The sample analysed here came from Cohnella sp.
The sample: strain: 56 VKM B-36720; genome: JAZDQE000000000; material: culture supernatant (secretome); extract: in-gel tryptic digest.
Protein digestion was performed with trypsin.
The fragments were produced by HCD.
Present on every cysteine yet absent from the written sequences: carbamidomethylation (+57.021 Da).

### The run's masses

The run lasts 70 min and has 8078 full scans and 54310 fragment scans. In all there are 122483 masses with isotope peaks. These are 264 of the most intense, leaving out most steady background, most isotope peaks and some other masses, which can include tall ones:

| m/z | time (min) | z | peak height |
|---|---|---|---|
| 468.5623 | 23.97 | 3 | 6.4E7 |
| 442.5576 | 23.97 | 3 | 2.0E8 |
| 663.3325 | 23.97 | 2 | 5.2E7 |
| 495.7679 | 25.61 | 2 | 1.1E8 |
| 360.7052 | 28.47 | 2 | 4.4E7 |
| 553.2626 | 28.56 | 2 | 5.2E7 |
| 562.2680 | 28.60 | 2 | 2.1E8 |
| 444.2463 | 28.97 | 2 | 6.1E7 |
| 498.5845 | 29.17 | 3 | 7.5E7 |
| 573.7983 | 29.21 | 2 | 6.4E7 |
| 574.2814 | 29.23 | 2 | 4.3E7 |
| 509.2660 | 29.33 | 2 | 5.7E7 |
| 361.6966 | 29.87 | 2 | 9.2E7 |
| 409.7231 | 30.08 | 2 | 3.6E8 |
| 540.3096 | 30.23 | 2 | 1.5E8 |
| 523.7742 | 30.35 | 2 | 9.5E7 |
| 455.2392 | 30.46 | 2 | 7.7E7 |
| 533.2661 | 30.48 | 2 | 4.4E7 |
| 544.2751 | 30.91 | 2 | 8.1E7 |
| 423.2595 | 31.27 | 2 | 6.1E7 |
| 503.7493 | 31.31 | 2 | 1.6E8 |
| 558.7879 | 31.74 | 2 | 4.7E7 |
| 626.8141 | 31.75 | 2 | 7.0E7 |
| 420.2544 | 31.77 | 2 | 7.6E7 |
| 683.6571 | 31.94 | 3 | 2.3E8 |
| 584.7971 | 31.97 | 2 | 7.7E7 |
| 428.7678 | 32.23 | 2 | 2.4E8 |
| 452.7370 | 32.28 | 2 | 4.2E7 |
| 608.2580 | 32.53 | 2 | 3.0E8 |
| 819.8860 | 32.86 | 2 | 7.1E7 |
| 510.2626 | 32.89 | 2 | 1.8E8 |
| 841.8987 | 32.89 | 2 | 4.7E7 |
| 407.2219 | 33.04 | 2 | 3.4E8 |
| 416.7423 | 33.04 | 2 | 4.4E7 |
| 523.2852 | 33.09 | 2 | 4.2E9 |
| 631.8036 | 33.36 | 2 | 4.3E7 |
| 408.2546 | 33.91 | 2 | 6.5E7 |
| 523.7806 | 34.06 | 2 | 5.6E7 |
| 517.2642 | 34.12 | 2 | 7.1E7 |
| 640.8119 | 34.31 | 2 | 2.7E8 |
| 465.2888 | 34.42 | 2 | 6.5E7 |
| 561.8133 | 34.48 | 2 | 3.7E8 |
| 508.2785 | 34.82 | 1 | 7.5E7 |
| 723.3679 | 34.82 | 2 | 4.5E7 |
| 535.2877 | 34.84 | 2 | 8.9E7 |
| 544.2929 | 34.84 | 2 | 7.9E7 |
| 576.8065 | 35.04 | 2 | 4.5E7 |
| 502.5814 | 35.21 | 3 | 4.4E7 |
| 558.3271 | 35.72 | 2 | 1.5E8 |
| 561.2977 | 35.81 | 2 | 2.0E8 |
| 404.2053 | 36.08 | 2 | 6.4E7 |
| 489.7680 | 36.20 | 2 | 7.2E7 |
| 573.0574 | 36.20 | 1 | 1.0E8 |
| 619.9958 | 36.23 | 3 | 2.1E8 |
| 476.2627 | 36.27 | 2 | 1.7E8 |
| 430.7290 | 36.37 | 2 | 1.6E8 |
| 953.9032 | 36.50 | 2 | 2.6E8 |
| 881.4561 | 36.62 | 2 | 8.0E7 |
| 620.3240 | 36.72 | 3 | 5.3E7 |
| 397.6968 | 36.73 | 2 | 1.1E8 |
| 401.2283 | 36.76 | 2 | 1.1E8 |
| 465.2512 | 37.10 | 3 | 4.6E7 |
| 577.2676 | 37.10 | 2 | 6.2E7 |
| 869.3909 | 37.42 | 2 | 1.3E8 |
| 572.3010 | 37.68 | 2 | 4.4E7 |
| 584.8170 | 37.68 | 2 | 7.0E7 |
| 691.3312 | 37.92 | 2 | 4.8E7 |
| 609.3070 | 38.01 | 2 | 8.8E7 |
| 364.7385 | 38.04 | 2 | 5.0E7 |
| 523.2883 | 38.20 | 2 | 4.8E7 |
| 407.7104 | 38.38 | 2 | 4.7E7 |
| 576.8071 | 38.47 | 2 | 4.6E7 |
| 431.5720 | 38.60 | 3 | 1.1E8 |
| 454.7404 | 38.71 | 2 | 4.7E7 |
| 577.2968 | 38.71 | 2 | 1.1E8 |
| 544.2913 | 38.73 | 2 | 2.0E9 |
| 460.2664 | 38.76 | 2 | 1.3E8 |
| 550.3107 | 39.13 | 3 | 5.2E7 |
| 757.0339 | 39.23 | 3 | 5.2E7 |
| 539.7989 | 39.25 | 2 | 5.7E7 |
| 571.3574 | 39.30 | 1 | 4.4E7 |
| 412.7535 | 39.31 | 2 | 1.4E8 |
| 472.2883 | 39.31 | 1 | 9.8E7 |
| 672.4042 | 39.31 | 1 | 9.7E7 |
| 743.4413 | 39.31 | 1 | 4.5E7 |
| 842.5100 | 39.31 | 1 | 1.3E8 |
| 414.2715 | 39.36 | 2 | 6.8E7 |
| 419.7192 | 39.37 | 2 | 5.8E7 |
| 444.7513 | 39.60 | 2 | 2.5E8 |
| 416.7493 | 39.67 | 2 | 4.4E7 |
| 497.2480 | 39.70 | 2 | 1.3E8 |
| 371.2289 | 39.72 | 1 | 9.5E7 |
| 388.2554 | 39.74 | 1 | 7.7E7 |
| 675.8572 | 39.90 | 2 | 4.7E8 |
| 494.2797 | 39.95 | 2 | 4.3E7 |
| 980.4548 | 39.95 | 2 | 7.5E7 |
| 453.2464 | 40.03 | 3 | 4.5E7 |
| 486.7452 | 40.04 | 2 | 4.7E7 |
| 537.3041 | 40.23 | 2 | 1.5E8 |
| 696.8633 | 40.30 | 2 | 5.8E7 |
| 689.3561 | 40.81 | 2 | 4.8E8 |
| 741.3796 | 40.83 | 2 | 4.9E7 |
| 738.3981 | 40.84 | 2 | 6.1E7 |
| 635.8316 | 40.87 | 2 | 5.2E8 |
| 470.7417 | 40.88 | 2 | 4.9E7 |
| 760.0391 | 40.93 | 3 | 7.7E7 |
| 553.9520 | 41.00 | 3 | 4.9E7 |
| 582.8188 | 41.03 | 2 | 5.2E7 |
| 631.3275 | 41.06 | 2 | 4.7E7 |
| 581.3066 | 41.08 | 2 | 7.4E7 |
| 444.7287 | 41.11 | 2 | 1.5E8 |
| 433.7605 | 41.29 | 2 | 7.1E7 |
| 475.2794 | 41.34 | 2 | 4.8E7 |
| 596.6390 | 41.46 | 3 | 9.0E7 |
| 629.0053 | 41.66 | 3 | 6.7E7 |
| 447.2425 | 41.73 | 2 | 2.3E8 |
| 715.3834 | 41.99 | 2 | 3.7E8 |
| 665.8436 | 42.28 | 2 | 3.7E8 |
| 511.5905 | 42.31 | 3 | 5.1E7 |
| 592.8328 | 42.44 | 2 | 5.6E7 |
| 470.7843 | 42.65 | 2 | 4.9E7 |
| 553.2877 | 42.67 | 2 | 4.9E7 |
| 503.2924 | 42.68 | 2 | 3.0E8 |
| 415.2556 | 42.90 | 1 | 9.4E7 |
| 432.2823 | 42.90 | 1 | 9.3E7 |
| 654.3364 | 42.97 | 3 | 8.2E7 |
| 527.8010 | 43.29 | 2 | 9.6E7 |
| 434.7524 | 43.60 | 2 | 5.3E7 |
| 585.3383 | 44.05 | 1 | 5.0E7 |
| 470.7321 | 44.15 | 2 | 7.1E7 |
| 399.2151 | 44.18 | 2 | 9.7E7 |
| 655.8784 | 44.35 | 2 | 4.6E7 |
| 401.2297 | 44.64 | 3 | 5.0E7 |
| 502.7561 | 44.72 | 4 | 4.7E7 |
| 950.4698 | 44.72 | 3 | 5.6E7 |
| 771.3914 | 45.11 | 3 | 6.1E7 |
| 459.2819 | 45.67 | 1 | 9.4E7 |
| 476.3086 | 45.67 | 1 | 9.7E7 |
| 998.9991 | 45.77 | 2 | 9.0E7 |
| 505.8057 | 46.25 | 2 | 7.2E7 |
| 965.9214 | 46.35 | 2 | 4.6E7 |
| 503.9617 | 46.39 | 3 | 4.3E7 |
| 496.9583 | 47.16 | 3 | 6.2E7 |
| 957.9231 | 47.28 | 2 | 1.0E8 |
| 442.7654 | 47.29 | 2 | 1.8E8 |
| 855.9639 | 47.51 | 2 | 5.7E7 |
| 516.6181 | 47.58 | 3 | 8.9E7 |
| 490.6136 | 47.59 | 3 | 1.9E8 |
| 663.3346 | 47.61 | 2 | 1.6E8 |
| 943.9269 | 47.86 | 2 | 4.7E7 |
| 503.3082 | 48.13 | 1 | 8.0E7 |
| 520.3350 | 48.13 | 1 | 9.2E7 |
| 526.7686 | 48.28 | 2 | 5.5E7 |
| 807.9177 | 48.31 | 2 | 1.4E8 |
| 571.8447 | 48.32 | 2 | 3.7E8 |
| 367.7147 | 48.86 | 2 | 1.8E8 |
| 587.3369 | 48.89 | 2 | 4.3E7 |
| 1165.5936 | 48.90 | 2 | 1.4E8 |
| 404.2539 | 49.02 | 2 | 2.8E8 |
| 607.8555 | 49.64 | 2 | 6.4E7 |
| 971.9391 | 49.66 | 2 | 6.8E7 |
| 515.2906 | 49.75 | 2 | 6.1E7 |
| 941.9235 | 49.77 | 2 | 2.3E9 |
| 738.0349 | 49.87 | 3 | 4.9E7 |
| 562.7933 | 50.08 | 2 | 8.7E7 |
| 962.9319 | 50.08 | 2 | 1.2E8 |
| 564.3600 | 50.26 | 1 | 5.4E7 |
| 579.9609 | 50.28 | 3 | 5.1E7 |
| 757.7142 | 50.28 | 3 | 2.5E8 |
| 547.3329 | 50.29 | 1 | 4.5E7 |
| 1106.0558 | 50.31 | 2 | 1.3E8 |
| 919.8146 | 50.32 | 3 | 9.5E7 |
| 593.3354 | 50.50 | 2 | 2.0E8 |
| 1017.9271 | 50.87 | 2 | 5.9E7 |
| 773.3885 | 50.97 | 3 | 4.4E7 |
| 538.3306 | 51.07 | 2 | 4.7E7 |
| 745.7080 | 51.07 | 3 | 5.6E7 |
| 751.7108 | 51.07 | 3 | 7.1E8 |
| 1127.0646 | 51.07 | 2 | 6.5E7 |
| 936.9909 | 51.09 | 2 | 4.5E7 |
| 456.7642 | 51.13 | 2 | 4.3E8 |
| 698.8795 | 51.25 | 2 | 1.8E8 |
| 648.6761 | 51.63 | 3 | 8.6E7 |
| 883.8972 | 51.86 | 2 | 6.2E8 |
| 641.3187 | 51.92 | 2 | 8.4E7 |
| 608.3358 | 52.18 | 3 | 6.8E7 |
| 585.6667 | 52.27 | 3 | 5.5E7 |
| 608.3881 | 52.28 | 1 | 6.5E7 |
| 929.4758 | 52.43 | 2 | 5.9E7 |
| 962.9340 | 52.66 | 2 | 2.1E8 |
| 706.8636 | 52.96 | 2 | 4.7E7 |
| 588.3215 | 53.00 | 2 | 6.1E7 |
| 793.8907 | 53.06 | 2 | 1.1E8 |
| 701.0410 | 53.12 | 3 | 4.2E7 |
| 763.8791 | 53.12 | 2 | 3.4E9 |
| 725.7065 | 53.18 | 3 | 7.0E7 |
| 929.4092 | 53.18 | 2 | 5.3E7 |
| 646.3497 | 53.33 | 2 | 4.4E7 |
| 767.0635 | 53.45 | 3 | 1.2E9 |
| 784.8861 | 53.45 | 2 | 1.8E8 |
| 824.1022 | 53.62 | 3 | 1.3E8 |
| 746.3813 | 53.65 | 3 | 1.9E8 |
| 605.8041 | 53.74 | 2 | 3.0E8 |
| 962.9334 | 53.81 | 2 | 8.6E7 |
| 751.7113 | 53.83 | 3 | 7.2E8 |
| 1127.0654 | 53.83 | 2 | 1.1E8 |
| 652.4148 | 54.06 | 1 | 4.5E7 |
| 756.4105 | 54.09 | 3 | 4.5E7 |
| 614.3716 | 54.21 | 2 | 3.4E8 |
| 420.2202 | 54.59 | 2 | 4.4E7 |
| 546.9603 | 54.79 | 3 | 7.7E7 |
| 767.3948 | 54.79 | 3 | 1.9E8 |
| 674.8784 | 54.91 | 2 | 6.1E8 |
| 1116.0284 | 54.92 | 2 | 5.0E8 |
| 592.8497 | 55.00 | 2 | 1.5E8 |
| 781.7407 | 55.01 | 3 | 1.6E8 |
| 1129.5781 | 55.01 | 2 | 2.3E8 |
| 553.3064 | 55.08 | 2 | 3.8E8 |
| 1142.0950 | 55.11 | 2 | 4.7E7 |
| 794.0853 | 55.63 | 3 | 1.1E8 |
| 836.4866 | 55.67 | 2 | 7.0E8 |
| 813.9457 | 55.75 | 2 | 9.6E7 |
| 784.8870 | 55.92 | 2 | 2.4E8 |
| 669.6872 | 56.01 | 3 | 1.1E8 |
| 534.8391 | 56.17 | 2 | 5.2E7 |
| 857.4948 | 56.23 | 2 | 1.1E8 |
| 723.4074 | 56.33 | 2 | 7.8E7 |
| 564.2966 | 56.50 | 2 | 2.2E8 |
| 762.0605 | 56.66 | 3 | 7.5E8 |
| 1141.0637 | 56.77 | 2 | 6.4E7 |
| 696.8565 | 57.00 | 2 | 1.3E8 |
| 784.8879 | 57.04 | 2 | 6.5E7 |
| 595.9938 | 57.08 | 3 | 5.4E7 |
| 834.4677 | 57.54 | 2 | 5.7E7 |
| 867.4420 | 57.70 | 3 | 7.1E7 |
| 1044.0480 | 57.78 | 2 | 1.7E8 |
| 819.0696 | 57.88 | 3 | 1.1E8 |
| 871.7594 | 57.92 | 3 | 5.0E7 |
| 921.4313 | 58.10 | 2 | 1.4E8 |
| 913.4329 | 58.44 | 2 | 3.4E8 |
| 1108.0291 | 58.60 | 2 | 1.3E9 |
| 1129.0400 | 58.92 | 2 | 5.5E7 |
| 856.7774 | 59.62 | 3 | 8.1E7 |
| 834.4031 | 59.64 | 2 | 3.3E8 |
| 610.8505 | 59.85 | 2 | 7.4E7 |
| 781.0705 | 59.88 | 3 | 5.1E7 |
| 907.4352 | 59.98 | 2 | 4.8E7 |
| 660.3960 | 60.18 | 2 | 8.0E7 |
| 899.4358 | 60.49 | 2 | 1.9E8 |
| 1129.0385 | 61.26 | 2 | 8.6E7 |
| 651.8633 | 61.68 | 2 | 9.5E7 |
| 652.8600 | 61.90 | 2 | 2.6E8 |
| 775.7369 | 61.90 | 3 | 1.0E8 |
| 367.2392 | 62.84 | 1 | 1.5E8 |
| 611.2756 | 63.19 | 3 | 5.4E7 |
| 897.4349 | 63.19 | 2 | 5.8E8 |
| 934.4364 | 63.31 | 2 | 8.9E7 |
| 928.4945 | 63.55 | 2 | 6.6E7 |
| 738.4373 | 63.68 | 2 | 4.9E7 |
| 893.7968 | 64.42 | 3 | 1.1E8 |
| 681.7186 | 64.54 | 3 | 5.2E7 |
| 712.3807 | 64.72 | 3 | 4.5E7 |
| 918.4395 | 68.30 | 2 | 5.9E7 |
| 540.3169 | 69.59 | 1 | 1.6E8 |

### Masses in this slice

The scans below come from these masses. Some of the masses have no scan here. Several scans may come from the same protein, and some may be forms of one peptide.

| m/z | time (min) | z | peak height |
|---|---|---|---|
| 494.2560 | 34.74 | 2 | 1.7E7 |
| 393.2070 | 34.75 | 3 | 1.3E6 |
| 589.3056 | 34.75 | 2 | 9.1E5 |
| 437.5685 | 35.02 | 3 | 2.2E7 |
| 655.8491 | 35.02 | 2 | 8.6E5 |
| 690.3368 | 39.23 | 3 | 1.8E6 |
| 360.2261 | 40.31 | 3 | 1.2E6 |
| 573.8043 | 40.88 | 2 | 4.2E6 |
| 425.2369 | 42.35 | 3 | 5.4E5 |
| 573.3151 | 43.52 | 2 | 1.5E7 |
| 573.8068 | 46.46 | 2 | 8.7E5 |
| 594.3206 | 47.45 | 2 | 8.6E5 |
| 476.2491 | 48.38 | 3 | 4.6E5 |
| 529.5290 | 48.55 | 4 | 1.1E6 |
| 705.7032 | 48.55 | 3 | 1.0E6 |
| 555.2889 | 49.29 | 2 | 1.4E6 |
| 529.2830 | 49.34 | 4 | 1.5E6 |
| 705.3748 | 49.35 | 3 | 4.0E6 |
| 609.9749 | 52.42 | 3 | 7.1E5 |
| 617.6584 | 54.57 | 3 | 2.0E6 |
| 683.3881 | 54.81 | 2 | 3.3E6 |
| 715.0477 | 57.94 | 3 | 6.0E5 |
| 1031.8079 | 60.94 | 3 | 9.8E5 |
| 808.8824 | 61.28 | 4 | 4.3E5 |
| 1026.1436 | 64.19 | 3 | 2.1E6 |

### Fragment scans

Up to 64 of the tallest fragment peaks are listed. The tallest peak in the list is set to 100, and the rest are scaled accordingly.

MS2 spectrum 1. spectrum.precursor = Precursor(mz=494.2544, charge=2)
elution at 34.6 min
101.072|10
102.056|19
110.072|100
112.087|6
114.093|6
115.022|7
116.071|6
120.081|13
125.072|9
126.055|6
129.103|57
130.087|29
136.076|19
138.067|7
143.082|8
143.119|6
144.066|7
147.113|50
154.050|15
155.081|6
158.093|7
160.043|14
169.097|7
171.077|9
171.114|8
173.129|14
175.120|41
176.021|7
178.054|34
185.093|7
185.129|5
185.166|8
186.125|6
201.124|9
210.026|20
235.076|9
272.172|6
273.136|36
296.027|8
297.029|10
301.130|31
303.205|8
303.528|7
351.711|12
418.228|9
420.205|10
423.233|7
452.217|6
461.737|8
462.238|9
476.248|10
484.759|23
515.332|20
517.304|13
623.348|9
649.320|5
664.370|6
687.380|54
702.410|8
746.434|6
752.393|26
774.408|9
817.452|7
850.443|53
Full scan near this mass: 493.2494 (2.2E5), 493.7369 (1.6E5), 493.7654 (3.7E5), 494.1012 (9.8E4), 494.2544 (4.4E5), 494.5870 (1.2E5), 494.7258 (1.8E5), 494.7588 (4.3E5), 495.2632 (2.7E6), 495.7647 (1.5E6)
Proposed peptide: HYGDILNR
Probability: 98%
Lower-ranked matches: none in contention
Source protein: Sugar phosphate isomerase/epimerase (DFP98_10630, A0A3D9KDE8, Cohnella phaseoli)
Peaks accounted for:
y1 175.120
y4 515.332
y6 687.380
y7 850.443
b2 301.130
y1-NH3 158.093
a2 273.136
imm H 110.072
imm R-NH3 112.087
imm Y 136.076

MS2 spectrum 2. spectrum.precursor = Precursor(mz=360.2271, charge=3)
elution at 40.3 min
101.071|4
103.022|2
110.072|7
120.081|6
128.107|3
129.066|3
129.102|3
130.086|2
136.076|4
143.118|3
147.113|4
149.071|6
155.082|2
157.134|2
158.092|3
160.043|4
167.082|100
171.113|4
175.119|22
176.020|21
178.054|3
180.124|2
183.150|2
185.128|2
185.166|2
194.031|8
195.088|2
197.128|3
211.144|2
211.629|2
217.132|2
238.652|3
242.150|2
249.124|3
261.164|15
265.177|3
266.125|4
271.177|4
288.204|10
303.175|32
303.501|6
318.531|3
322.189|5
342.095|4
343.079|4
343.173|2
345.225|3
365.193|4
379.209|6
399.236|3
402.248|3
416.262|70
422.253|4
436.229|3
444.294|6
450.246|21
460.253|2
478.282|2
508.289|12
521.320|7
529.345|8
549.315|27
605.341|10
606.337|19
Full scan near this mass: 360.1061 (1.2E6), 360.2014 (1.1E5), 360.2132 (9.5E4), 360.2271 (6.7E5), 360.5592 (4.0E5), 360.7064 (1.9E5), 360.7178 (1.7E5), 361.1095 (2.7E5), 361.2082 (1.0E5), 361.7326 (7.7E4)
Proposed peptide: unidentified

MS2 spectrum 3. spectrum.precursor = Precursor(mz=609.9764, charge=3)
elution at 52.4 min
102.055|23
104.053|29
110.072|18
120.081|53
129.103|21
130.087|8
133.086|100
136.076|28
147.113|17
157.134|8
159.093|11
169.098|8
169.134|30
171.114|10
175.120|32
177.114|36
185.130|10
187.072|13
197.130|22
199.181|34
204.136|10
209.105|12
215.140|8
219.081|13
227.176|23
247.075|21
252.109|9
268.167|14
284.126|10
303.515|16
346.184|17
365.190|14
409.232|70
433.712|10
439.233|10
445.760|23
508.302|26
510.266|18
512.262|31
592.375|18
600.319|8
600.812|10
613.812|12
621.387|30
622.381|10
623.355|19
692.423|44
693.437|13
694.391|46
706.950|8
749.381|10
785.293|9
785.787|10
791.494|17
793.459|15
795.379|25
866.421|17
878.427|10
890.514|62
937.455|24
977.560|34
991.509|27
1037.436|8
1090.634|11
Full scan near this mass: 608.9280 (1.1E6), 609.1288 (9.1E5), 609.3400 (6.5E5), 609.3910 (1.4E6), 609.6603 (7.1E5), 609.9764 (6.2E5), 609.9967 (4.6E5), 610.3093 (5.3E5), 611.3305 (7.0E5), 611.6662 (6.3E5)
Proposed peptide: MDEGAAYLGEVALVPHR
Probability: 99%
Lower-ranked matches: none in contention
Source protein: Aminopeptidase (KB449_06415, A0ABT6TE27, Cohnella hashimotonis)
Peaks accounted for:
y1 175.120
y3 409.232
y4 508.302
y5 621.387
y6 692.423
y7 791.494
y9 977.560
y10 1090.634
b2 247.075
b10 1037.436
a2 219.081
imm E 102.055
imm M 104.053
imm H 110.072
imm Y 136.076

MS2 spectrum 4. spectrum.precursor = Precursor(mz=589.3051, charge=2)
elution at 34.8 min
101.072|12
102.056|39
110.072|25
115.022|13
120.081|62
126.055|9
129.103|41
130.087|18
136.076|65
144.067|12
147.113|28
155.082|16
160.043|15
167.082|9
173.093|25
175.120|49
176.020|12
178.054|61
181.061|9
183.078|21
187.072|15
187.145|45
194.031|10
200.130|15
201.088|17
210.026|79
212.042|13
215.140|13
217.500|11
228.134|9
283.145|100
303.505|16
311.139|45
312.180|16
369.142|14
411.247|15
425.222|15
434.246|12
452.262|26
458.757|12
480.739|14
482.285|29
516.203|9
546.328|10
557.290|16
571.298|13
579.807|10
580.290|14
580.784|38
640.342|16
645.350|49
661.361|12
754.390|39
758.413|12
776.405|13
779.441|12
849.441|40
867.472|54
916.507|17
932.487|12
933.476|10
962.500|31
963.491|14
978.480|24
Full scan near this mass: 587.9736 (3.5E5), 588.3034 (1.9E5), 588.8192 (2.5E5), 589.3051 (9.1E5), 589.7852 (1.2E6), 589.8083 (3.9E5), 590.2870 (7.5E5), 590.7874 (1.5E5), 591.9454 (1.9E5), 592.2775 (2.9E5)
Proposed peptide: FYLNSTPAHK
Probability: 98%
Lower-ranked matches: none in contention
Source protein: 4-deoxy-L-threo-5-hexosulose-uronate ketol-isomerase (kduI, A0ABT6TNP7, Cohnella hashimotonis)
Peaks accounted for:
y1 147.113
y4 452.262
y6 640.342
y7 754.390
y8 867.472
b2 311.139
y1-H2O 129.103
y1-NH3 130.087
a2 283.145
imm H 110.072
imm F 120.081
imm Y 136.076

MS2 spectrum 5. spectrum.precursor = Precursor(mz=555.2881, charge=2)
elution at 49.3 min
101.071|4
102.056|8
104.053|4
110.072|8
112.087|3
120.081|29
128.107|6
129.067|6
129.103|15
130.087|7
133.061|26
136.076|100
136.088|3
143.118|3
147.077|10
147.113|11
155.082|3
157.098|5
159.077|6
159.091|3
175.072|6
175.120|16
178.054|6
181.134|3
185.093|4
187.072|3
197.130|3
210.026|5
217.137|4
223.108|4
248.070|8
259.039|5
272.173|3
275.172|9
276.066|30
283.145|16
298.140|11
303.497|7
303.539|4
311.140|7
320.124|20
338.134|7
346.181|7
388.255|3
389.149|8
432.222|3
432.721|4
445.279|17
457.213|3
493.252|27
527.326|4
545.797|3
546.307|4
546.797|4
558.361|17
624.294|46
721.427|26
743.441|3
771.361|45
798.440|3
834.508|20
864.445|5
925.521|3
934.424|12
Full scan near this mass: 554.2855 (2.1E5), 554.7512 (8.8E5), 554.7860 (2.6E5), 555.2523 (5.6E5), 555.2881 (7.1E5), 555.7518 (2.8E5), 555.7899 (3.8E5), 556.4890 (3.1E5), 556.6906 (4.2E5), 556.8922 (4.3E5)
Proposed peptide: DCLYIGLGAK
Probability: 99%
Lower-ranked matches: none in contention
Source protein: 4-deoxy-L-threo-5-hexosulose-uronate ketol-isomerase (kduI, A0ABT6TNP7, Cohnella hashimotonis)
Peaks accounted for:
y1 147.113
y3 275.172
y4 388.255
y5 445.279
y6 558.361
y7 721.427
y8 834.508
b2 276.066
b3 389.149
y1-H2O 129.103
y1-NH3 130.087
a2 248.070
imm Y 136.076
Probable co-eluting peptide: SSYFMFNGR (2+, m/z 554.75): b2 175.072, y1 175.120, b3 338.134, y4 493.252, y5 624.294, y6 771.361, y7 934.424

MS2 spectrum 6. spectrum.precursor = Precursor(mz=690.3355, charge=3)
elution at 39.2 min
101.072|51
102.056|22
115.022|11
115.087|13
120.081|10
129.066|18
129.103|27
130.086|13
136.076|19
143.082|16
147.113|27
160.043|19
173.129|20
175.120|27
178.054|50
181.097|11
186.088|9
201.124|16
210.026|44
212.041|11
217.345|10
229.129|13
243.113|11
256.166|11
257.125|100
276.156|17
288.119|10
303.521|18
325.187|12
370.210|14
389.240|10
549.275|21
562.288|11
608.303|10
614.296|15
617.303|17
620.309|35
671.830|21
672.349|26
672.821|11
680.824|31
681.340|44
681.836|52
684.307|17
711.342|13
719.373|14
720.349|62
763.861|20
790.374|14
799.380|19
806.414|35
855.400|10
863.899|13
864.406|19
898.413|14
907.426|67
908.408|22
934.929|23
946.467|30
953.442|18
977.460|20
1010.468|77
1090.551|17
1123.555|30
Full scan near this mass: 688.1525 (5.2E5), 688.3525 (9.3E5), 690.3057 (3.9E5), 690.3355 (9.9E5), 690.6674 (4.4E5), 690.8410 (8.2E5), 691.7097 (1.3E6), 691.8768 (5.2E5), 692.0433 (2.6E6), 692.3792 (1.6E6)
Proposed peptide: AAISEASPN[Deamidated]HLGSLTNSNER
Probability: 95%
Lower-ranked matches: none in contention
Source protein: 4-deoxy-L-threo-5-hexosulose-uronate ketol-isomerase (kduI, A0ABT6TNP7, Cohnella hashimotonis)
Peaks accounted for:
y1 175.120
y9 977.460
y10 1090.551
y11^2 614.296
y12^2 671.830
y13^2 720.349
y14^2 763.861
y15^2 799.380
y16^2 863.899
y17^2 907.426
b2 143.082
b3 256.166
y13-H2O^2 711.342
y15-H2O^2 790.374
y16-NH3^2 855.400
y17-H2O^2 898.413
b4-H2O 325.187
a2 115.087
internal SEA 288.119
imm E 102.056
y16^2+i 864.406

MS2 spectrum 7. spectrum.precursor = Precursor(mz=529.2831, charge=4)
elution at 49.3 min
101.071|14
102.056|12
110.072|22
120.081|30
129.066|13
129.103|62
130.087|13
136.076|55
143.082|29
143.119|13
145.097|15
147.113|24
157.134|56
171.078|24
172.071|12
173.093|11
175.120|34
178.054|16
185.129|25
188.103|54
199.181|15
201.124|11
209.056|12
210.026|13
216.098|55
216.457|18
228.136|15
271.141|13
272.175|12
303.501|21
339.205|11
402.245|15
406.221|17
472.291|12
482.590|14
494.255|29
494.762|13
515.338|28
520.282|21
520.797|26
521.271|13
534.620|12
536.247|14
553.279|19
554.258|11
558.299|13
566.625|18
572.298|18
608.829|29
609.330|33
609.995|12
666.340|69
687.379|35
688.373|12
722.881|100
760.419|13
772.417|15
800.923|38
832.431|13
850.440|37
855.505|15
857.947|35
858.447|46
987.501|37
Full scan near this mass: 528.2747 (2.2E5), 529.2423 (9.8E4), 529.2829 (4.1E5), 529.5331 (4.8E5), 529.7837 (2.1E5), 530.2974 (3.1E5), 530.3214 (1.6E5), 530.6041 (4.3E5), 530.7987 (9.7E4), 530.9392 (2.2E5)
Against scan 1, this peptide measures about 1126.61 Da heavier. Shared peaks include scan 1's y1, y4, y6 and y7.
Proposed peptide: NTALNGVLDTKHYGDILNR
Probability: 99%
Lower-ranked matches: none in contention
Source protein: Sugar phosphate isomerase/epimerase (DFP98_10630, A0A3D9KDE8, Cohnella phaseoli)
Peaks accounted for:
y1 175.120
y3 402.245
y4 515.338
y6 687.379
y7 850.440
y8 987.501
y8^2 494.255
y9^2 558.299
y10^2 608.829
y10^3 406.221
y11^2 666.340
y12^2 722.881
y13^2 772.417
y14^2 800.923
y15^2 857.947
y15^3 572.298
y16^3 609.995
b2 216.098
b17^3 609.330
y7-H2O 832.431
b6-H2O 553.279
b6-NH3 554.258
a2 188.103
internal TA-CO 145.097
internal AL-CO 157.134
internal NG 172.071
internal TA 173.093
internal AL 185.129
internal LN 228.136
internal NGV 271.141
imm H 110.072
imm Y 136.076
y15^2+i 858.447

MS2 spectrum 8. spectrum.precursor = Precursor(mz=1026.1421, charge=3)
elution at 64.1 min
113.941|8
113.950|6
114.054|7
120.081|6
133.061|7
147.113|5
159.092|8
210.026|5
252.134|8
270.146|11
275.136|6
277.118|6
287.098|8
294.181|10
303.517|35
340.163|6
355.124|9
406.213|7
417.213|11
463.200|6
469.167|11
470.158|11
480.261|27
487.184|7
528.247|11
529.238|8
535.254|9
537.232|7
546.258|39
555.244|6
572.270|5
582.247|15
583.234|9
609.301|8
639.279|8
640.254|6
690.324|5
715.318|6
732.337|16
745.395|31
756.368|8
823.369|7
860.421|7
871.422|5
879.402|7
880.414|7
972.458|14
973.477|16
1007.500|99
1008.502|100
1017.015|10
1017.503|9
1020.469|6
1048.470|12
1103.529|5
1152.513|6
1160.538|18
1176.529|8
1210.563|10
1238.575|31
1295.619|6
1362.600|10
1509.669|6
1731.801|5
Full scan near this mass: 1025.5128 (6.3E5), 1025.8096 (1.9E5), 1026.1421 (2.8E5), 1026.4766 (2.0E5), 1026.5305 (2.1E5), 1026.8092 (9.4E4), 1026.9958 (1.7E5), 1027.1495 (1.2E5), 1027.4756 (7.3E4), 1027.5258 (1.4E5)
Proposed peptide: EAGDNIGVNFDPSHLFWQGMDPIECVK at M+1
Probability: 99%
Lower-ranked matches: none in contention
Source protein: Sugar phosphate isomerase/epimerase (DFP98_10630, A0A3D9KDE8, Cohnella phaseoli)
Peaks accounted for:
y1 147.113
y3 406.213
y4 535.254
y6 745.395
y7 860.421
y9 1048.470
y10 1176.529
y11 1362.600
y12 1509.669
y14^2 880.414
y16^2 972.458
y18^2 1103.529
y19^2 1160.538
y21^2 1238.575
b5 487.184
y14-H2O^2 871.422
b4-H2O 355.124
b5-H2O 469.167
b5-NH3 470.158
b6-H2O 582.247
b6-NH3 583.234
b7-H2O 639.279
b7-NH3 640.254
internal GDN 287.098
imm F 120.081
imm W 159.092

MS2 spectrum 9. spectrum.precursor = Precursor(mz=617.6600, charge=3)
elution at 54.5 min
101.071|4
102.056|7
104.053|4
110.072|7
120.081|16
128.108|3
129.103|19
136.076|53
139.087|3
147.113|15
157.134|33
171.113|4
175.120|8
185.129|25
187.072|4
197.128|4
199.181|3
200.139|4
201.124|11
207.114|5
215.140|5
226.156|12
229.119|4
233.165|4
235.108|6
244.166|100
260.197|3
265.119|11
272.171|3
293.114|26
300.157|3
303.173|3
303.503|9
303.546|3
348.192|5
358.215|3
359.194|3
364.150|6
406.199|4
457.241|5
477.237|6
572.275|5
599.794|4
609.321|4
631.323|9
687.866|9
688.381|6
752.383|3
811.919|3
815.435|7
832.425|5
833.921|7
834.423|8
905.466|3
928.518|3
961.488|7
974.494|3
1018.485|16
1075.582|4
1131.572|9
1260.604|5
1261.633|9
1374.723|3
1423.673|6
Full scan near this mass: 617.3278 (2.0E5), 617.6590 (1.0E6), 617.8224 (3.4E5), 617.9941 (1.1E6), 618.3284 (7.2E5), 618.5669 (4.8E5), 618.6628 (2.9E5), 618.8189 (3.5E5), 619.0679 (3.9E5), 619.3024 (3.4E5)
Proposed peptide: LAYEIGEFLDNKVDPK
Probability: 99%
Lower-ranked matches: none in contention
Source protein: DUF3243 domain-containing protein (KB449_14300, A0ABT6TH34, Cohnella hashimotonis)
Peaks accounted for:
y1 147.113
y2 244.166
y3 359.194
y7 815.435
y8 928.518
y9 1075.582
y11 1261.633
y11^2 631.323
y12 1374.723
y12^2 687.866
y13^2 752.383
y14^2 833.921
b2 185.129
b3 348.192
b4 477.237
y1-H2O 129.103
y2-H2O 226.156
a2 157.134
internal IG 171.113
internal GE 187.072
internal LD-CO 201.124
internal AY-CO 207.114
internal LD 229.119
internal AY 235.108
internal YE-CO 265.119
internal YE 293.114
internal EIG 300.157
internal AYE 364.150
internal YEI 406.199
internal DNKV 457.241
imm E 102.056
imm F 120.081
imm Y 136.076
y14^2+i 834.423

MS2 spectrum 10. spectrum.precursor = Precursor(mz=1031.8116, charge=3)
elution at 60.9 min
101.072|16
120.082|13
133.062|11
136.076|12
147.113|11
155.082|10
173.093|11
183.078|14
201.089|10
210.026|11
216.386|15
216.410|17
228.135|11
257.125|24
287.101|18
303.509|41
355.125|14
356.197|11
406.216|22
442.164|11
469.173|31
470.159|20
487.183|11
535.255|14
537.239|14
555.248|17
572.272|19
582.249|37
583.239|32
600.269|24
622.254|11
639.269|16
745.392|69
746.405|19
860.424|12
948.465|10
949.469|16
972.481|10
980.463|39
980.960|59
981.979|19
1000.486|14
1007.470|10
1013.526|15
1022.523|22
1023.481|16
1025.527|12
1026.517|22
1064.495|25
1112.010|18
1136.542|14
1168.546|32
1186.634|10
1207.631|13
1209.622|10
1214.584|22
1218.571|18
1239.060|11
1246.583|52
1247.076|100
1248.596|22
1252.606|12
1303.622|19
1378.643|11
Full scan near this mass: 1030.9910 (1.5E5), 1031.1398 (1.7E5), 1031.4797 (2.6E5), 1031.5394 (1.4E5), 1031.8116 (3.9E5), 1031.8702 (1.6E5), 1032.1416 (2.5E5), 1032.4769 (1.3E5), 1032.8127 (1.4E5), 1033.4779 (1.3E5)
Proposed peptide: EAGDNIGVNFDPSHLFWQGM[Oxidation]DPIECVK at M+2
Probability: 70%
Lower-ranked matches: EAGDNIGVN[Deamidated]FDPSHLFWQGM[Oxidation]DPIECVK at M+1, 15%; EAGDNIGVNFDPSHLFWQ[Deamidated]GM[Oxidation]DPIECVK at M+1, 10%
The 1 Da shift has two readings: isotope or deamidation.
Source protein: Sugar phosphate isomerase/epimerase (DFP98_10630, A0A3D9KDE8, Cohnella phaseoli)
Peaks accounted for (best match):
y1 147.113
y3 406.216
y4 535.255
y6 745.392
y7 860.424
y8 1007.470
y9 1064.495
y11 1378.643
y16^2 980.463
y19^2 1168.546
y21^2 1246.583
b2 201.089
b5 487.183
b6 600.269
y9-CH4SO 1000.486
y16-CH4SO^2 948.465
y19-CH4SO^2 1136.542
y21-CH4SO^2 1214.584
b2-H2O 183.078
b4-H2O 355.125
b5-H2O 469.173
b5-NH3 470.159
b6-H2O 582.249
b6-NH3 583.239
b7-H2O 639.269
a2 173.093
a6 572.272
internal GDN 287.101
imm Q 101.072
imm F 120.082
y16^2+i 980.960
y21^2+i 1247.076

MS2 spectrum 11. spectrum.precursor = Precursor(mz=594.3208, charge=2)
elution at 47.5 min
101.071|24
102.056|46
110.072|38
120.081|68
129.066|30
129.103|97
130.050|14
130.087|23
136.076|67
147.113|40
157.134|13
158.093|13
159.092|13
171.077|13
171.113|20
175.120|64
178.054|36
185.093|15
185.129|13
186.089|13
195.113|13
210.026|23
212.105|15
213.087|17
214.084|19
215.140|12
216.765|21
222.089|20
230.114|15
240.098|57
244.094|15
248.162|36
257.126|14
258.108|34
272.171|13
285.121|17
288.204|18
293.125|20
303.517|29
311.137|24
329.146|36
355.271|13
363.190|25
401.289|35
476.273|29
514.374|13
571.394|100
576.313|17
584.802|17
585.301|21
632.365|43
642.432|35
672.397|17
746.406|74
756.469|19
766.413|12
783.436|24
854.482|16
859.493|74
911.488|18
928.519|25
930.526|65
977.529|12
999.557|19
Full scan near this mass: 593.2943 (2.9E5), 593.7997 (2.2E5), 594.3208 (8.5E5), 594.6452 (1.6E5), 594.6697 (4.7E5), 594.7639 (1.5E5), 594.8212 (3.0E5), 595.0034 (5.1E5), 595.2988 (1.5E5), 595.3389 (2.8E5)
Proposed peptide: [Acetyl]-NTALNGVLDTK
Probability: 85%
Lower-ranked matches: none in contention
Source protein: Sugar phosphate isomerase/epimerase (DFP98_10630, A0A3D9KDE8, Cohnella phaseoli)
Peaks accounted for:
y1 147.113
y2 248.162
y3 363.190
y4 476.273
y6 632.365
y7 746.406
y8 859.493
y9 930.526
b2 258.108
b3 329.146
y1-H2O 129.103
y1-NH3 130.087
b2-H2O 240.098
b3-H2O 311.137
a1 129.066
a2 230.114

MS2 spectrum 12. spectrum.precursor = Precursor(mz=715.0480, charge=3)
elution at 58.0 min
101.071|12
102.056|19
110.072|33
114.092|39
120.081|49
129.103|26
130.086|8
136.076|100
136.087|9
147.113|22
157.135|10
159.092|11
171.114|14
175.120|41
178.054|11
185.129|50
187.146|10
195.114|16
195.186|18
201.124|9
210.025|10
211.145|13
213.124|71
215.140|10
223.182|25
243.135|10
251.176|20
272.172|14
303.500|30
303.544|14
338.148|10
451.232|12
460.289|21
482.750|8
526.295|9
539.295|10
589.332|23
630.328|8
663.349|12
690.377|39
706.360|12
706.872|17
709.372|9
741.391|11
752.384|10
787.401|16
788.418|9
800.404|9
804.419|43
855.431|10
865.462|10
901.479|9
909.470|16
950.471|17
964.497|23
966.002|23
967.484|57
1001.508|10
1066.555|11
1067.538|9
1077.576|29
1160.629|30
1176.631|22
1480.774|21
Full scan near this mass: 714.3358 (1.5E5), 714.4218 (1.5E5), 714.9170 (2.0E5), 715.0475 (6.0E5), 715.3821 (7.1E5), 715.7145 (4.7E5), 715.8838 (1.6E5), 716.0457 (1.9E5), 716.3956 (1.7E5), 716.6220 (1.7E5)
Proposed peptide: [Formyl]-IAIEAHPGFLVYNTETALR
Probability: 65%
Lower-ranked matches: none in contention
Source protein: Sugar phosphate isomerase/epimerase (DFP98_10630, A0A3D9KDE8, Cohnella phaseoli), if the peptide is right
Peaks accounted for:
y1 175.120
y4 460.289
y5 589.332
y6 690.377
y7 804.419
y8 967.484
y9 1066.555
y13 1480.774
y16^2 909.470
y17^2 966.002
y18^2 1001.508
b2 213.124
b5 526.295
b6 663.349
b9 964.497
b9^2 482.750
b10 1077.576
b10^2 539.295
b11 1176.631
y7-NH3 787.401
y8-NH3 950.471
y14-H2O^2 800.404
b2-H2O 195.114
a1 114.092
a2 185.129
parent-NH3^3 709.372
internal IE-CO 215.140
internal IE 243.135
internal EAH 338.148
internal IEAH 451.232
imm E 102.056
imm H 110.072
imm F 120.081
imm Y 136.076

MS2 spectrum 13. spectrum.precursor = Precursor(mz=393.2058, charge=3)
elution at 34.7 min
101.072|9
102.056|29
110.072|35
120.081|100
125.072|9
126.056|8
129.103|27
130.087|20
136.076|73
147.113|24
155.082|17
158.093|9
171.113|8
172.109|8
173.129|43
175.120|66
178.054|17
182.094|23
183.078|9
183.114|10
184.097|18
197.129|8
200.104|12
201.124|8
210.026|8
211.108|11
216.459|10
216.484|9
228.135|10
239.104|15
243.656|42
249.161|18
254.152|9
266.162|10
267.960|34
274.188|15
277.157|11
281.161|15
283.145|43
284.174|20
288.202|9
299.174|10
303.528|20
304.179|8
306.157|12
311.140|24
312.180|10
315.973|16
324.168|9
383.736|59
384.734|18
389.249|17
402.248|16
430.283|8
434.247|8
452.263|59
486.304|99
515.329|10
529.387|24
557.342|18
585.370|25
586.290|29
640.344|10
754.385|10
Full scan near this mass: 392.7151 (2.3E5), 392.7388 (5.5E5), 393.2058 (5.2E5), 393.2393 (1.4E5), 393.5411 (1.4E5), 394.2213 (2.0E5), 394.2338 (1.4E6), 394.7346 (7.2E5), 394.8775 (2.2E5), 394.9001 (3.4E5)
Same neutral mass as scan 4, in a different charge state and at about the same time. Shared peaks include that scan's b2, y1, y4, y6 and y7.
Proposed peptide: FYLNSTPAHK
Probability: 99%
Lower-ranked matches: none in contention
Source protein: 4-deoxy-L-threo-5-hexosulose-uronate ketol-isomerase (kduI, A0ABT6TNP7, Cohnella hashimotonis)
Peaks accounted for:
y1 147.113
y2 284.174
y4 452.263
y5^2 277.157
y6 640.344
y7 754.385
b2 311.140
y1-H2O 129.103
y1-NH3 130.087
y2-H2O 266.162
a2 283.145
internal PAH 306.157
imm H 110.072
imm F 120.081
imm Y 136.076

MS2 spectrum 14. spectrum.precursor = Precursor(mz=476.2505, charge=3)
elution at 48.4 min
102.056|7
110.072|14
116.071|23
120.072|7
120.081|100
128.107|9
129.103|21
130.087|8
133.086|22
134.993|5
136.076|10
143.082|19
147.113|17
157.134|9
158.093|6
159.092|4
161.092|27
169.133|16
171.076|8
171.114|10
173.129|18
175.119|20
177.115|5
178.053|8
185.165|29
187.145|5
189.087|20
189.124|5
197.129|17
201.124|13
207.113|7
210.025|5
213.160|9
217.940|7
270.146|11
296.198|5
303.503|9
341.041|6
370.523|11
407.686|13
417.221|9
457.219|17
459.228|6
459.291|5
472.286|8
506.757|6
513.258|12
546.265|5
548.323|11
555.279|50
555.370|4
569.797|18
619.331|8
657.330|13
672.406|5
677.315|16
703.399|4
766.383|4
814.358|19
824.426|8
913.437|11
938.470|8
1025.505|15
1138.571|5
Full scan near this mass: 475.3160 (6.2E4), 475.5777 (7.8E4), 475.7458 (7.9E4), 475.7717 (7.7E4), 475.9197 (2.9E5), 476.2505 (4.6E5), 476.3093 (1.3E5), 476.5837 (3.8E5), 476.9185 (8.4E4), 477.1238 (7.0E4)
Proposed peptide: STVLSNFESWKK at M+1
Probability: 99%
Lower-ranked matches: none in contention
Source protein: DUF3243 domain-containing protein (KB449_14300, A0ABT6TH34, Cohnella hashimotonis)
Peaks accounted for:
y1 147.113
y4 548.323
y6 824.426
y7 938.470
y8 1025.505
y8^2 513.258
y9 1138.571
y9^2 569.797
y10^2 619.331
b2 189.087
y1-H2O 129.103
y1-NH3 130.087
b2-H2O 171.076
b3-H2O 270.146
a2 161.092
imm E 102.056
imm F 120.081
imm W 159.092

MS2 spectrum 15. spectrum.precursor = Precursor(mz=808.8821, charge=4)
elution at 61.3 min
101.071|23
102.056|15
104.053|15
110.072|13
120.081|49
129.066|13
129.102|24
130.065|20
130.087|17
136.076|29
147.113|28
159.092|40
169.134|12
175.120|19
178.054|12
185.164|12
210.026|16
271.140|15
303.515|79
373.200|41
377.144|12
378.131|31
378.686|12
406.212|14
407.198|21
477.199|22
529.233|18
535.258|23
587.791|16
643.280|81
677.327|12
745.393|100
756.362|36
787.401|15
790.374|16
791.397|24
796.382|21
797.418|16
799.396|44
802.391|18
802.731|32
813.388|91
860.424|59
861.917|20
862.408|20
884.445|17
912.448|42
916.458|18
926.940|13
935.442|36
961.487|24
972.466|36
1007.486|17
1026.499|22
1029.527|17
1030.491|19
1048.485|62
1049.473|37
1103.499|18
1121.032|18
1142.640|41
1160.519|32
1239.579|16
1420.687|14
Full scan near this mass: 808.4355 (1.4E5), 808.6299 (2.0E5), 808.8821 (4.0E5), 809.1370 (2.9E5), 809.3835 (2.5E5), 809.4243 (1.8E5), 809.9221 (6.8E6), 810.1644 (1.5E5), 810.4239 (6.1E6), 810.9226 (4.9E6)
Proposed peptide: REAGDNIGVNFDPSHLFWQGMDPIECVK at M+1
Probability: 99%
Lower-ranked matches: none in contention
Source protein: a variant or close relative of Sugar phosphate isomerase/epimerase (DFP98_10630, A0A3D9KDE8, Cohnella phaseoli)
Peaks accounted for:
y1 147.113
y3 406.212
y4 535.258
y6 745.393
y6^2 373.200
y7 860.424
y9 1048.485
y16^2 972.466
y18^2 1103.499
y19^2 1160.519
b5 529.233
b6 643.280
b7 756.362
b7^2 378.686
b8 813.388
b8^2 407.198
b9 912.448
b10 1026.499
b16^2 861.917
b17^2 935.442
b20^2 1121.032
y1-H2O 129.102
y1-NH3 130.087
b17-NH3^2 926.940
internal AG 129.066
internal GVN 271.140
internal NFD 377.144
imm Q 101.071
imm E 102.056
imm M 104.053
imm H 110.072
imm F 120.081
imm W 159.092

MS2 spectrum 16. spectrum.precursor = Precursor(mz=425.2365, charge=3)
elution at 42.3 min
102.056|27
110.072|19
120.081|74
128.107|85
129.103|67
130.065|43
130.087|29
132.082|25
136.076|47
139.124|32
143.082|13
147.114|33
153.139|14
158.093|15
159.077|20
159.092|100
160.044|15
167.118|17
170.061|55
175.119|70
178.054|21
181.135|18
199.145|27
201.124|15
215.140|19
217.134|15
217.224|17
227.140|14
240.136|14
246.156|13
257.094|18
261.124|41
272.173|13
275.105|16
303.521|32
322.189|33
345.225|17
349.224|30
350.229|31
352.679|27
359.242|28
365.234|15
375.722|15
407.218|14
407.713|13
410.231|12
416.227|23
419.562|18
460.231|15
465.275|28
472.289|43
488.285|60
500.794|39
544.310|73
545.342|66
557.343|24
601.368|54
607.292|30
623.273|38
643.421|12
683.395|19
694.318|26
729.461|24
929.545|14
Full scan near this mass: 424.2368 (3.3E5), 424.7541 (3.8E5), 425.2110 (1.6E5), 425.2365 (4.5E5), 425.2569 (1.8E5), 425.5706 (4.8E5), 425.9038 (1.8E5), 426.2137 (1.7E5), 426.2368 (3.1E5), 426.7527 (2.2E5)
Proposed peptide: WSAAEKLELAR
Probability: 99%
Lower-ranked matches: none in contention
Source protein: Aminopeptidase (KB449_06415, A0ABT6TE27, Cohnella hashimotonis)
Peaks accounted for:
y1 175.119
y2 246.156
y3 359.242
y4 488.285
y5 601.368
y6 729.461
y6^2 365.234
y8 929.545
y8^2 465.275
y9^2 500.794
y10^2 544.310
y1-NH3 158.093
parent-NH3^3 419.562
imm E 102.056
imm W 159.092

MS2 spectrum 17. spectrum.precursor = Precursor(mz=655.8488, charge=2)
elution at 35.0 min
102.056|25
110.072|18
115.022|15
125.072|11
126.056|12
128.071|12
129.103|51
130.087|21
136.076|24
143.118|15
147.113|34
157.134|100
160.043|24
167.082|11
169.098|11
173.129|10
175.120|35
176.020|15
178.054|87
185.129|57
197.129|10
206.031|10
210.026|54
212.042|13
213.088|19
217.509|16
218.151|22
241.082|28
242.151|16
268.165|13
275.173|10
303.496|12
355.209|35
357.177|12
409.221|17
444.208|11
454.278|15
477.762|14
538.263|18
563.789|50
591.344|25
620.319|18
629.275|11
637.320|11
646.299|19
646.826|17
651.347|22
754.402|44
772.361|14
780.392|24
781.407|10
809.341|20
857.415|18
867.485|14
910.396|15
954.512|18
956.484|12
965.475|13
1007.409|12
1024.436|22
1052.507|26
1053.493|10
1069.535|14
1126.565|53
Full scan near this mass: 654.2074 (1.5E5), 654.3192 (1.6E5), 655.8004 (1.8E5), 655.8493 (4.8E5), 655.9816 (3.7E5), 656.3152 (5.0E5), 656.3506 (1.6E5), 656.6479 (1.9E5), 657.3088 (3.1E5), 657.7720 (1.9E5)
Proposed peptide: ALGDSIYHVHAK
Probability: 99%
Lower-ranked matches: none in contention
Source protein: Sugar phosphate isomerase/epimerase (DFP98_10630, A0A3D9KDE8, Cohnella phaseoli)
Peaks accounted for:
y1 147.113
y2 218.151
y3 355.209
y4 454.278
y5 591.344
y6 754.402
y7 867.485
y8 954.512
y8^2 477.762
y9 1069.535
y10 1126.565
y10^2 563.789
y11^2 620.319
b2 185.129
b3 242.151
b4 357.177
b5 444.208
b8 857.415
b9 956.484
y1-H2O 129.103
y1-NH3 130.087
y9-NH3 1052.507
b10-H2O^2 538.263
a2 157.134
imm H 110.072
imm Y 136.076

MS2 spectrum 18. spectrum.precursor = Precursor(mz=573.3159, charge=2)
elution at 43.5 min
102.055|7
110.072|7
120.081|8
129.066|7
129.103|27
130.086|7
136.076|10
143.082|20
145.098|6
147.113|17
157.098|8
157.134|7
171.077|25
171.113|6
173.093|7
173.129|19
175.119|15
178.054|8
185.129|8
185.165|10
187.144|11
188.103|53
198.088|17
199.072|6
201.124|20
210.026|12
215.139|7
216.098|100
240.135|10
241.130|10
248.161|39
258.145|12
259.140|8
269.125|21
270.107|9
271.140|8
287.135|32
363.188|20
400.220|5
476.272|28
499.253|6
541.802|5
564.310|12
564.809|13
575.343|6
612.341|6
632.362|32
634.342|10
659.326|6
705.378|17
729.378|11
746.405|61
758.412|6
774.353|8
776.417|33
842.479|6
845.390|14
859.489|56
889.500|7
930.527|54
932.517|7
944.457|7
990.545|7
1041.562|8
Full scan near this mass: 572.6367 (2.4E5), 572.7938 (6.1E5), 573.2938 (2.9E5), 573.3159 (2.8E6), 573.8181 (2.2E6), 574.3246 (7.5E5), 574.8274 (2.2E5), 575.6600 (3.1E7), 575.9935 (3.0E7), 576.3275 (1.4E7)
Relative to scan 11, this peptide measures about 42.01 Da lighter. The peaks in common include that scan's y1, y2, y3, y4, y6, y7, y8 and y9. Moved by the same mass: that scan's b2 to 216.098, b3 to 287.135.
Proposed peptide: NTALNGVLDTK
Probability: 99%
Lower-ranked matches: none in contention
Source protein: Sugar phosphate isomerase/epimerase (DFP98_10630, A0A3D9KDE8, Cohnella phaseoli)
Peaks accounted for:
y1 147.113
y2 248.161
y3 363.188
y4 476.272
y5 575.343
y6 632.362
y7 746.405
y8 859.489
y9 930.527
b2 216.098
b3 287.135
b4 400.220
y1-H2O 129.103
y1-NH3 130.086
y7-NH3 729.378
b2-H2O 198.088
b2-NH3 199.072
b3-H2O 269.125
b3-NH3 270.107
a2 188.103
a3 259.140
parent-H2O^2 564.310
internal TA-CO 145.098
internal GV 157.098
internal AL-CO 157.134
internal TA 173.093
internal AL 185.129
internal NGV 271.140
parent-H2O^2+i 564.809

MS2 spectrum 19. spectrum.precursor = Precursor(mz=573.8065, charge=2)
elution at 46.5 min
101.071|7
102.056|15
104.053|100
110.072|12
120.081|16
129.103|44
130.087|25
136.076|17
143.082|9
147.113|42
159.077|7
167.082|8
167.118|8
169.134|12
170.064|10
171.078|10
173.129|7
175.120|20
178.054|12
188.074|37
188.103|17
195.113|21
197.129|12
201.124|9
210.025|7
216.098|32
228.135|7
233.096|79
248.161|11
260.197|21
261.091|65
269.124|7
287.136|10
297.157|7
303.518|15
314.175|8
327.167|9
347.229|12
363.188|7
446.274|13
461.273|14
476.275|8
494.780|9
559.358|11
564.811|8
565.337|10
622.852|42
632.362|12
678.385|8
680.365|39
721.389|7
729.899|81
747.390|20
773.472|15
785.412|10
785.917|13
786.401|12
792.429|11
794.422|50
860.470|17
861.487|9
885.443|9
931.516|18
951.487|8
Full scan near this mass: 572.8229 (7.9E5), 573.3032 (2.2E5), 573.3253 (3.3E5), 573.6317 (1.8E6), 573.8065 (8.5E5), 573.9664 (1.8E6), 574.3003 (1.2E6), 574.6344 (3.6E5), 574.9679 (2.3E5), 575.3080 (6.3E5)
Against scan 18, the neutral mass is about 0.98 Da heavier. Recurring here: that scan's b2, b3, y1, y2, y3, y4 and y6. Shifted by that mass: that scan's y7 to 747.390, y8 to 860.470, y9 to 931.516.
Proposed peptide: NTALN[Deamidated]GVLDTK
Probability: 99%
Lower-ranked matches: none in contention
Source protein: Sugar phosphate isomerase/epimerase (DFP98_10630, A0A3D9KDE8, Cohnella phaseoli)
Peaks accounted for:
y1 147.113
y2 248.161
y3 363.188
y4 476.275
y6 632.362
y7 747.390
y8 860.470
y9 931.516
b2 216.098
b3 287.136
y1-H2O 129.103
y1-NH3 130.087
b3-H2O 269.124
a2 188.103

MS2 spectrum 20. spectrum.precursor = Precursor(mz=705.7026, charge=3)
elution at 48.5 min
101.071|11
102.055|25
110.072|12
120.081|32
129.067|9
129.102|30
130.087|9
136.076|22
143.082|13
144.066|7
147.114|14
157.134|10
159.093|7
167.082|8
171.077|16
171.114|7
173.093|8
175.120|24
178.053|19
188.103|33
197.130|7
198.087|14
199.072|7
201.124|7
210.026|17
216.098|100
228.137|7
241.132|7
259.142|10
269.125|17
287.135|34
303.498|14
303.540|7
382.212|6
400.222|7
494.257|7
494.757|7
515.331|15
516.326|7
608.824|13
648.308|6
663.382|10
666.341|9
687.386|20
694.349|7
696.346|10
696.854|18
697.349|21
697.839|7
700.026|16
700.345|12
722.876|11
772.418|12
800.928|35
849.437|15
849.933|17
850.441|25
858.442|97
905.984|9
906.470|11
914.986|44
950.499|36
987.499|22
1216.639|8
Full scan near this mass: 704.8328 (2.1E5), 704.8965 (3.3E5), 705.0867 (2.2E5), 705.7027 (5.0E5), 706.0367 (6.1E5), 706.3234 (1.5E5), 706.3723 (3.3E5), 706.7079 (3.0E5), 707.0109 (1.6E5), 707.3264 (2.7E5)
Compared with scan 7, this peptide measures about 0.98 Da heavier. The peaks in common include scan 7's y7, y8, y8^2, y10^2, y11^2, y12^2, y13^2 and y14^2. Shifted by that mass, divided by the ion's charge: that scan's y15^2 to 858.442.
Proposed peptide: NTALN[Deamidated]GVLDTKHYGDILNR
Probability: 99%
Lower-ranked matches: none in contention
Source protein: Sugar phosphate isomerase/epimerase (DFP98_10630, A0A3D9KDE8, Cohnella phaseoli)
Peaks accounted for:
y1 175.120
y4 515.331
y6 687.386
y7 850.441
y8 987.499
y8^2 494.257
y10 1216.639
y10^2 608.824
y11^2 666.341
y12^2 722.876
y13^2 772.418
y14^2 800.928
y15^2 858.442
y16^2 914.986
y17^2 950.499
b2 216.098
b3 287.135
b4 400.222
y15-H2O^2 849.437
y15-NH3^2 849.933
y16-H2O^2 905.984
y16-NH3^2 906.470
b2-H2O 198.087
b2-NH3 199.072
b3-H2O 269.125
b4-H2O 382.212
a2 188.103
a3 259.142
parent-NH3^3 700.026
internal TA 173.093
internal LN 228.137
imm H 110.072
imm Y 136.076
y8^2+i 494.757

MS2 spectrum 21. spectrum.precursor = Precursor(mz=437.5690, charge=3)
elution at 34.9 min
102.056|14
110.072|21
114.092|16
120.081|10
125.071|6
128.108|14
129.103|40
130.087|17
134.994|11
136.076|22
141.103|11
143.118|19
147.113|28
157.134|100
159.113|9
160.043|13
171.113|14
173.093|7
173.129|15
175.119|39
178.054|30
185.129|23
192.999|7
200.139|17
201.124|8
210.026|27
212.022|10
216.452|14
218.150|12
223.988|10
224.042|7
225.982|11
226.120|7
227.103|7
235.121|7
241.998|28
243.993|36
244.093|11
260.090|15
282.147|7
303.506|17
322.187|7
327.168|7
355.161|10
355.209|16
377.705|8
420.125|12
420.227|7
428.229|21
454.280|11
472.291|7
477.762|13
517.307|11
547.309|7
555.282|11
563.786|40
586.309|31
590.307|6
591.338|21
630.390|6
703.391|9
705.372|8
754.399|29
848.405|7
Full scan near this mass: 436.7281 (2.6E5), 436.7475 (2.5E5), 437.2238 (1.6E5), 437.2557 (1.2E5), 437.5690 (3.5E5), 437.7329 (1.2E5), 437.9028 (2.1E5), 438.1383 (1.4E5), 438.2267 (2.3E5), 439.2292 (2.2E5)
The same neutral mass as scan 17, at another charge and at about the same time. Recurring here: that scan's y1, y2, y3, y4, y5, y6, y8^2 and y10^2.
Proposed peptide: ALGDSIYHVHAK
Probability: 99%
Lower-ranked matches: none in contention
Source protein: Sugar phosphate isomerase/epimerase (DFP98_10630, A0A3D9KDE8, Cohnella phaseoli)
Peaks accounted for:
y1 147.113
y2 218.150
y3 355.209
y4 454.280
y5 591.338
y6 754.399
y6^2 377.705
y8^2 477.762
y10^2 563.786
b2 185.129
y1-H2O 129.103
y1-NH3 130.087
y2-H2O 200.139
y2-NH3 201.124
a2 157.134
internal GDS 260.090
imm H 110.072
imm Y 136.076

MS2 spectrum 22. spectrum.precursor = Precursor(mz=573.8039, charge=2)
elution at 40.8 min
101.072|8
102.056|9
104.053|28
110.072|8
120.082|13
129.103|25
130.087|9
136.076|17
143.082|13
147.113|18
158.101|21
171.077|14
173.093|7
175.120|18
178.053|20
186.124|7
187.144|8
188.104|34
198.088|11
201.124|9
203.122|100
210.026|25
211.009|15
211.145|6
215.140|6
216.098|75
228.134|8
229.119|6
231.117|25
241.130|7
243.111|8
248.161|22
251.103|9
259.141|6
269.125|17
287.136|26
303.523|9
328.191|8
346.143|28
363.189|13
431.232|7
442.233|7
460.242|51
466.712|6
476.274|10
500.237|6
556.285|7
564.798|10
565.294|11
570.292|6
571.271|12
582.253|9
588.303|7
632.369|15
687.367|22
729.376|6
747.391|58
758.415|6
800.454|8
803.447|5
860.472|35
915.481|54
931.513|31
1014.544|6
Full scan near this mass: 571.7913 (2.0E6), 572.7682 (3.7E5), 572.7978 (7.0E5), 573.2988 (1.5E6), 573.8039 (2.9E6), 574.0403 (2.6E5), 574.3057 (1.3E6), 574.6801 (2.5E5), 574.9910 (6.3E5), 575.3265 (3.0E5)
Same precursor as scan 19, but 6 min earlier. The peaks in common include that scan's y1, y2, y3, y4, y6, y7, y8 and y9.
Proposed peptide: NTALN[Deamidated]GVLDTK
Probability: 99%
Lower-ranked matches: none in contention
Source protein: Sugar phosphate isomerase/epimerase (DFP98_10630, A0A3D9KDE8, Cohnella phaseoli)
Peaks accounted for:
y1 147.113
y2 248.161
y3 363.189
y4 476.274
y6 632.369
y7 747.391
y8 860.472
y9 931.513
b2 216.098
b3 287.136
y1-H2O 129.103
y1-NH3 130.087
y7-H2O 729.376
y10-H2O 1014.544
b2-H2O 198.088
b3-H2O 269.125
a2 188.104
a3 259.141
parent-H2O^2 564.798
parent-NH3^2 565.294

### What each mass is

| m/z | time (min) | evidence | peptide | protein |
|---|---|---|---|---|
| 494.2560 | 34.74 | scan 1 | HYGDILNR | Sugar phosphate isomerase/epimerase (A0A3D9KDE8) |
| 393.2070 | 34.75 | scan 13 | FYLNSTPAHK | kduI |
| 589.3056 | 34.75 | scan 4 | FYLNSTPAHK | kduI |
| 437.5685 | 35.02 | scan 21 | ALGDSIYHVHAK | Sugar phosphate isomerase/epimerase (A0A3D9KDE8) |
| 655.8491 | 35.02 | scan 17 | ALGDSIYHVHAK | Sugar phosphate isomerase/epimerase (A0A3D9KDE8) |
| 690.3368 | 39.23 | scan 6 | AAISEASPN[Deamidated]HLGSLTNSNER | kduI |
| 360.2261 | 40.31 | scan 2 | no label | - |
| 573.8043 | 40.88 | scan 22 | NTALN[Deamidated]GVLDTK | Sugar phosphate isomerase/epimerase (A0A3D9KDE8) |
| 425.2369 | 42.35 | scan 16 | WSAAEKLELAR | Aminopeptidase (A0ABT6TE27) |
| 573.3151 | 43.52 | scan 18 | NTALNGVLDTK | Sugar phosphate isomerase/epimerase (A0A3D9KDE8) |
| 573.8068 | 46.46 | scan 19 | NTALN[Deamidated]GVLDTK | Sugar phosphate isomerase/epimerase (A0A3D9KDE8) |
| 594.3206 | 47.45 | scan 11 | [Acetyl]-NTALNGVLDTK | Sugar phosphate isomerase/epimerase (A0A3D9KDE8) |
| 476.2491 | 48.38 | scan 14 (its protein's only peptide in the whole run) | STVLSNFESWKK at M+1 | DUF3243 domain-containing protein (A0ABT6TH34) (rests on one peptide) |
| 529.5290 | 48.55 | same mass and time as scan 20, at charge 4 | NTALN[Deamidated]GVLDTKHYGDILNR | Sugar phosphate isomerase/epimerase (A0A3D9KDE8) |
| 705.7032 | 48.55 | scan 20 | NTALN[Deamidated]GVLDTKHYGDILNR | Sugar phosphate isomerase/epimerase (A0A3D9KDE8) |
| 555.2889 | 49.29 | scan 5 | DCLYIGLGAK | kduI |
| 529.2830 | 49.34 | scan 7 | NTALNGVLDTKHYGDILNR | Sugar phosphate isomerase/epimerase (A0A3D9KDE8) |
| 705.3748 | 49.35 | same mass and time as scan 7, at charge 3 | NTALNGVLDTKHYGDILNR | Sugar phosphate isomerase/epimerase (A0A3D9KDE8) |
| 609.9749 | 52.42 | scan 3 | MDEGAAYLGEVALVPHR | Aminopeptidase (A0ABT6TE27) |
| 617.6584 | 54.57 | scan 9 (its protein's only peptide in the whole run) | LAYEIGEFLDNKVDPK | DUF3243 domain-containing protein (A0ABT6TH34) (rests on one peptide) |
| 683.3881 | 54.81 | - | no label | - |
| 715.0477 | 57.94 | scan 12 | [Formyl]-IAIEAHPGFLVYNTETALR (uncertain) | Sugar phosphate isomerase/epimerase (A0A3D9KDE8), if the peptide is right |
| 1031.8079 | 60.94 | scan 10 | EAGDNIGVNFDPSHLFWQGM[Oxidation]DPIECVK at M+2 (uncertain) | Sugar phosphate isomerase/epimerase (A0A3D9KDE8) |
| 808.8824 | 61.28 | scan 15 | REAGDNIGVNFDPSHLFWQGMDPIECVK at M+1 | a variant or close relative of Sugar phosphate isomerase/epimerase (A0A3D9KDE8) |
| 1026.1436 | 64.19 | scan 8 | EAGDNIGVNFDPSHLFWQGMDPIECVK at M+1 | Sugar phosphate isomerase/epimerase (A0A3D9KDE8) |

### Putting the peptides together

- Scans 1, 7, 8, 10, 11, 15, 17, 18, 19, 20, 21 and 22: 6 peptides of Sugar phosphate isomerase/epimerase (DFP98_10630, A0A3D9KDE8, Cohnella phaseoli) or of its close relatives. Scan 12 may belong here too.
- Scans 3 and 16: 2 peptides of Aminopeptidase (KB449_06415, A0ABT6TE27, Cohnella hashimotonis). These scans cover residues 83-93 and 307-323 of its 410 residues.
- Scans 4, 5, 6 and 13: 3 peptides of 4-deoxy-L-threo-5-hexosulose-uronate ketol-isomerase (kduI, A0ABT6TNP7, Cohnella hashimotonis). These scans cover residues 101-110, 125-134 and 141-160 of its 277 residues.
- Scans 9 and 14: 2 peptides of DUF3243 domain-containing protein (KB449_14300, A0ABT6TH34, Cohnella hashimotonis). These scans cover residues 2-13 and 35-50 of its 83 residues.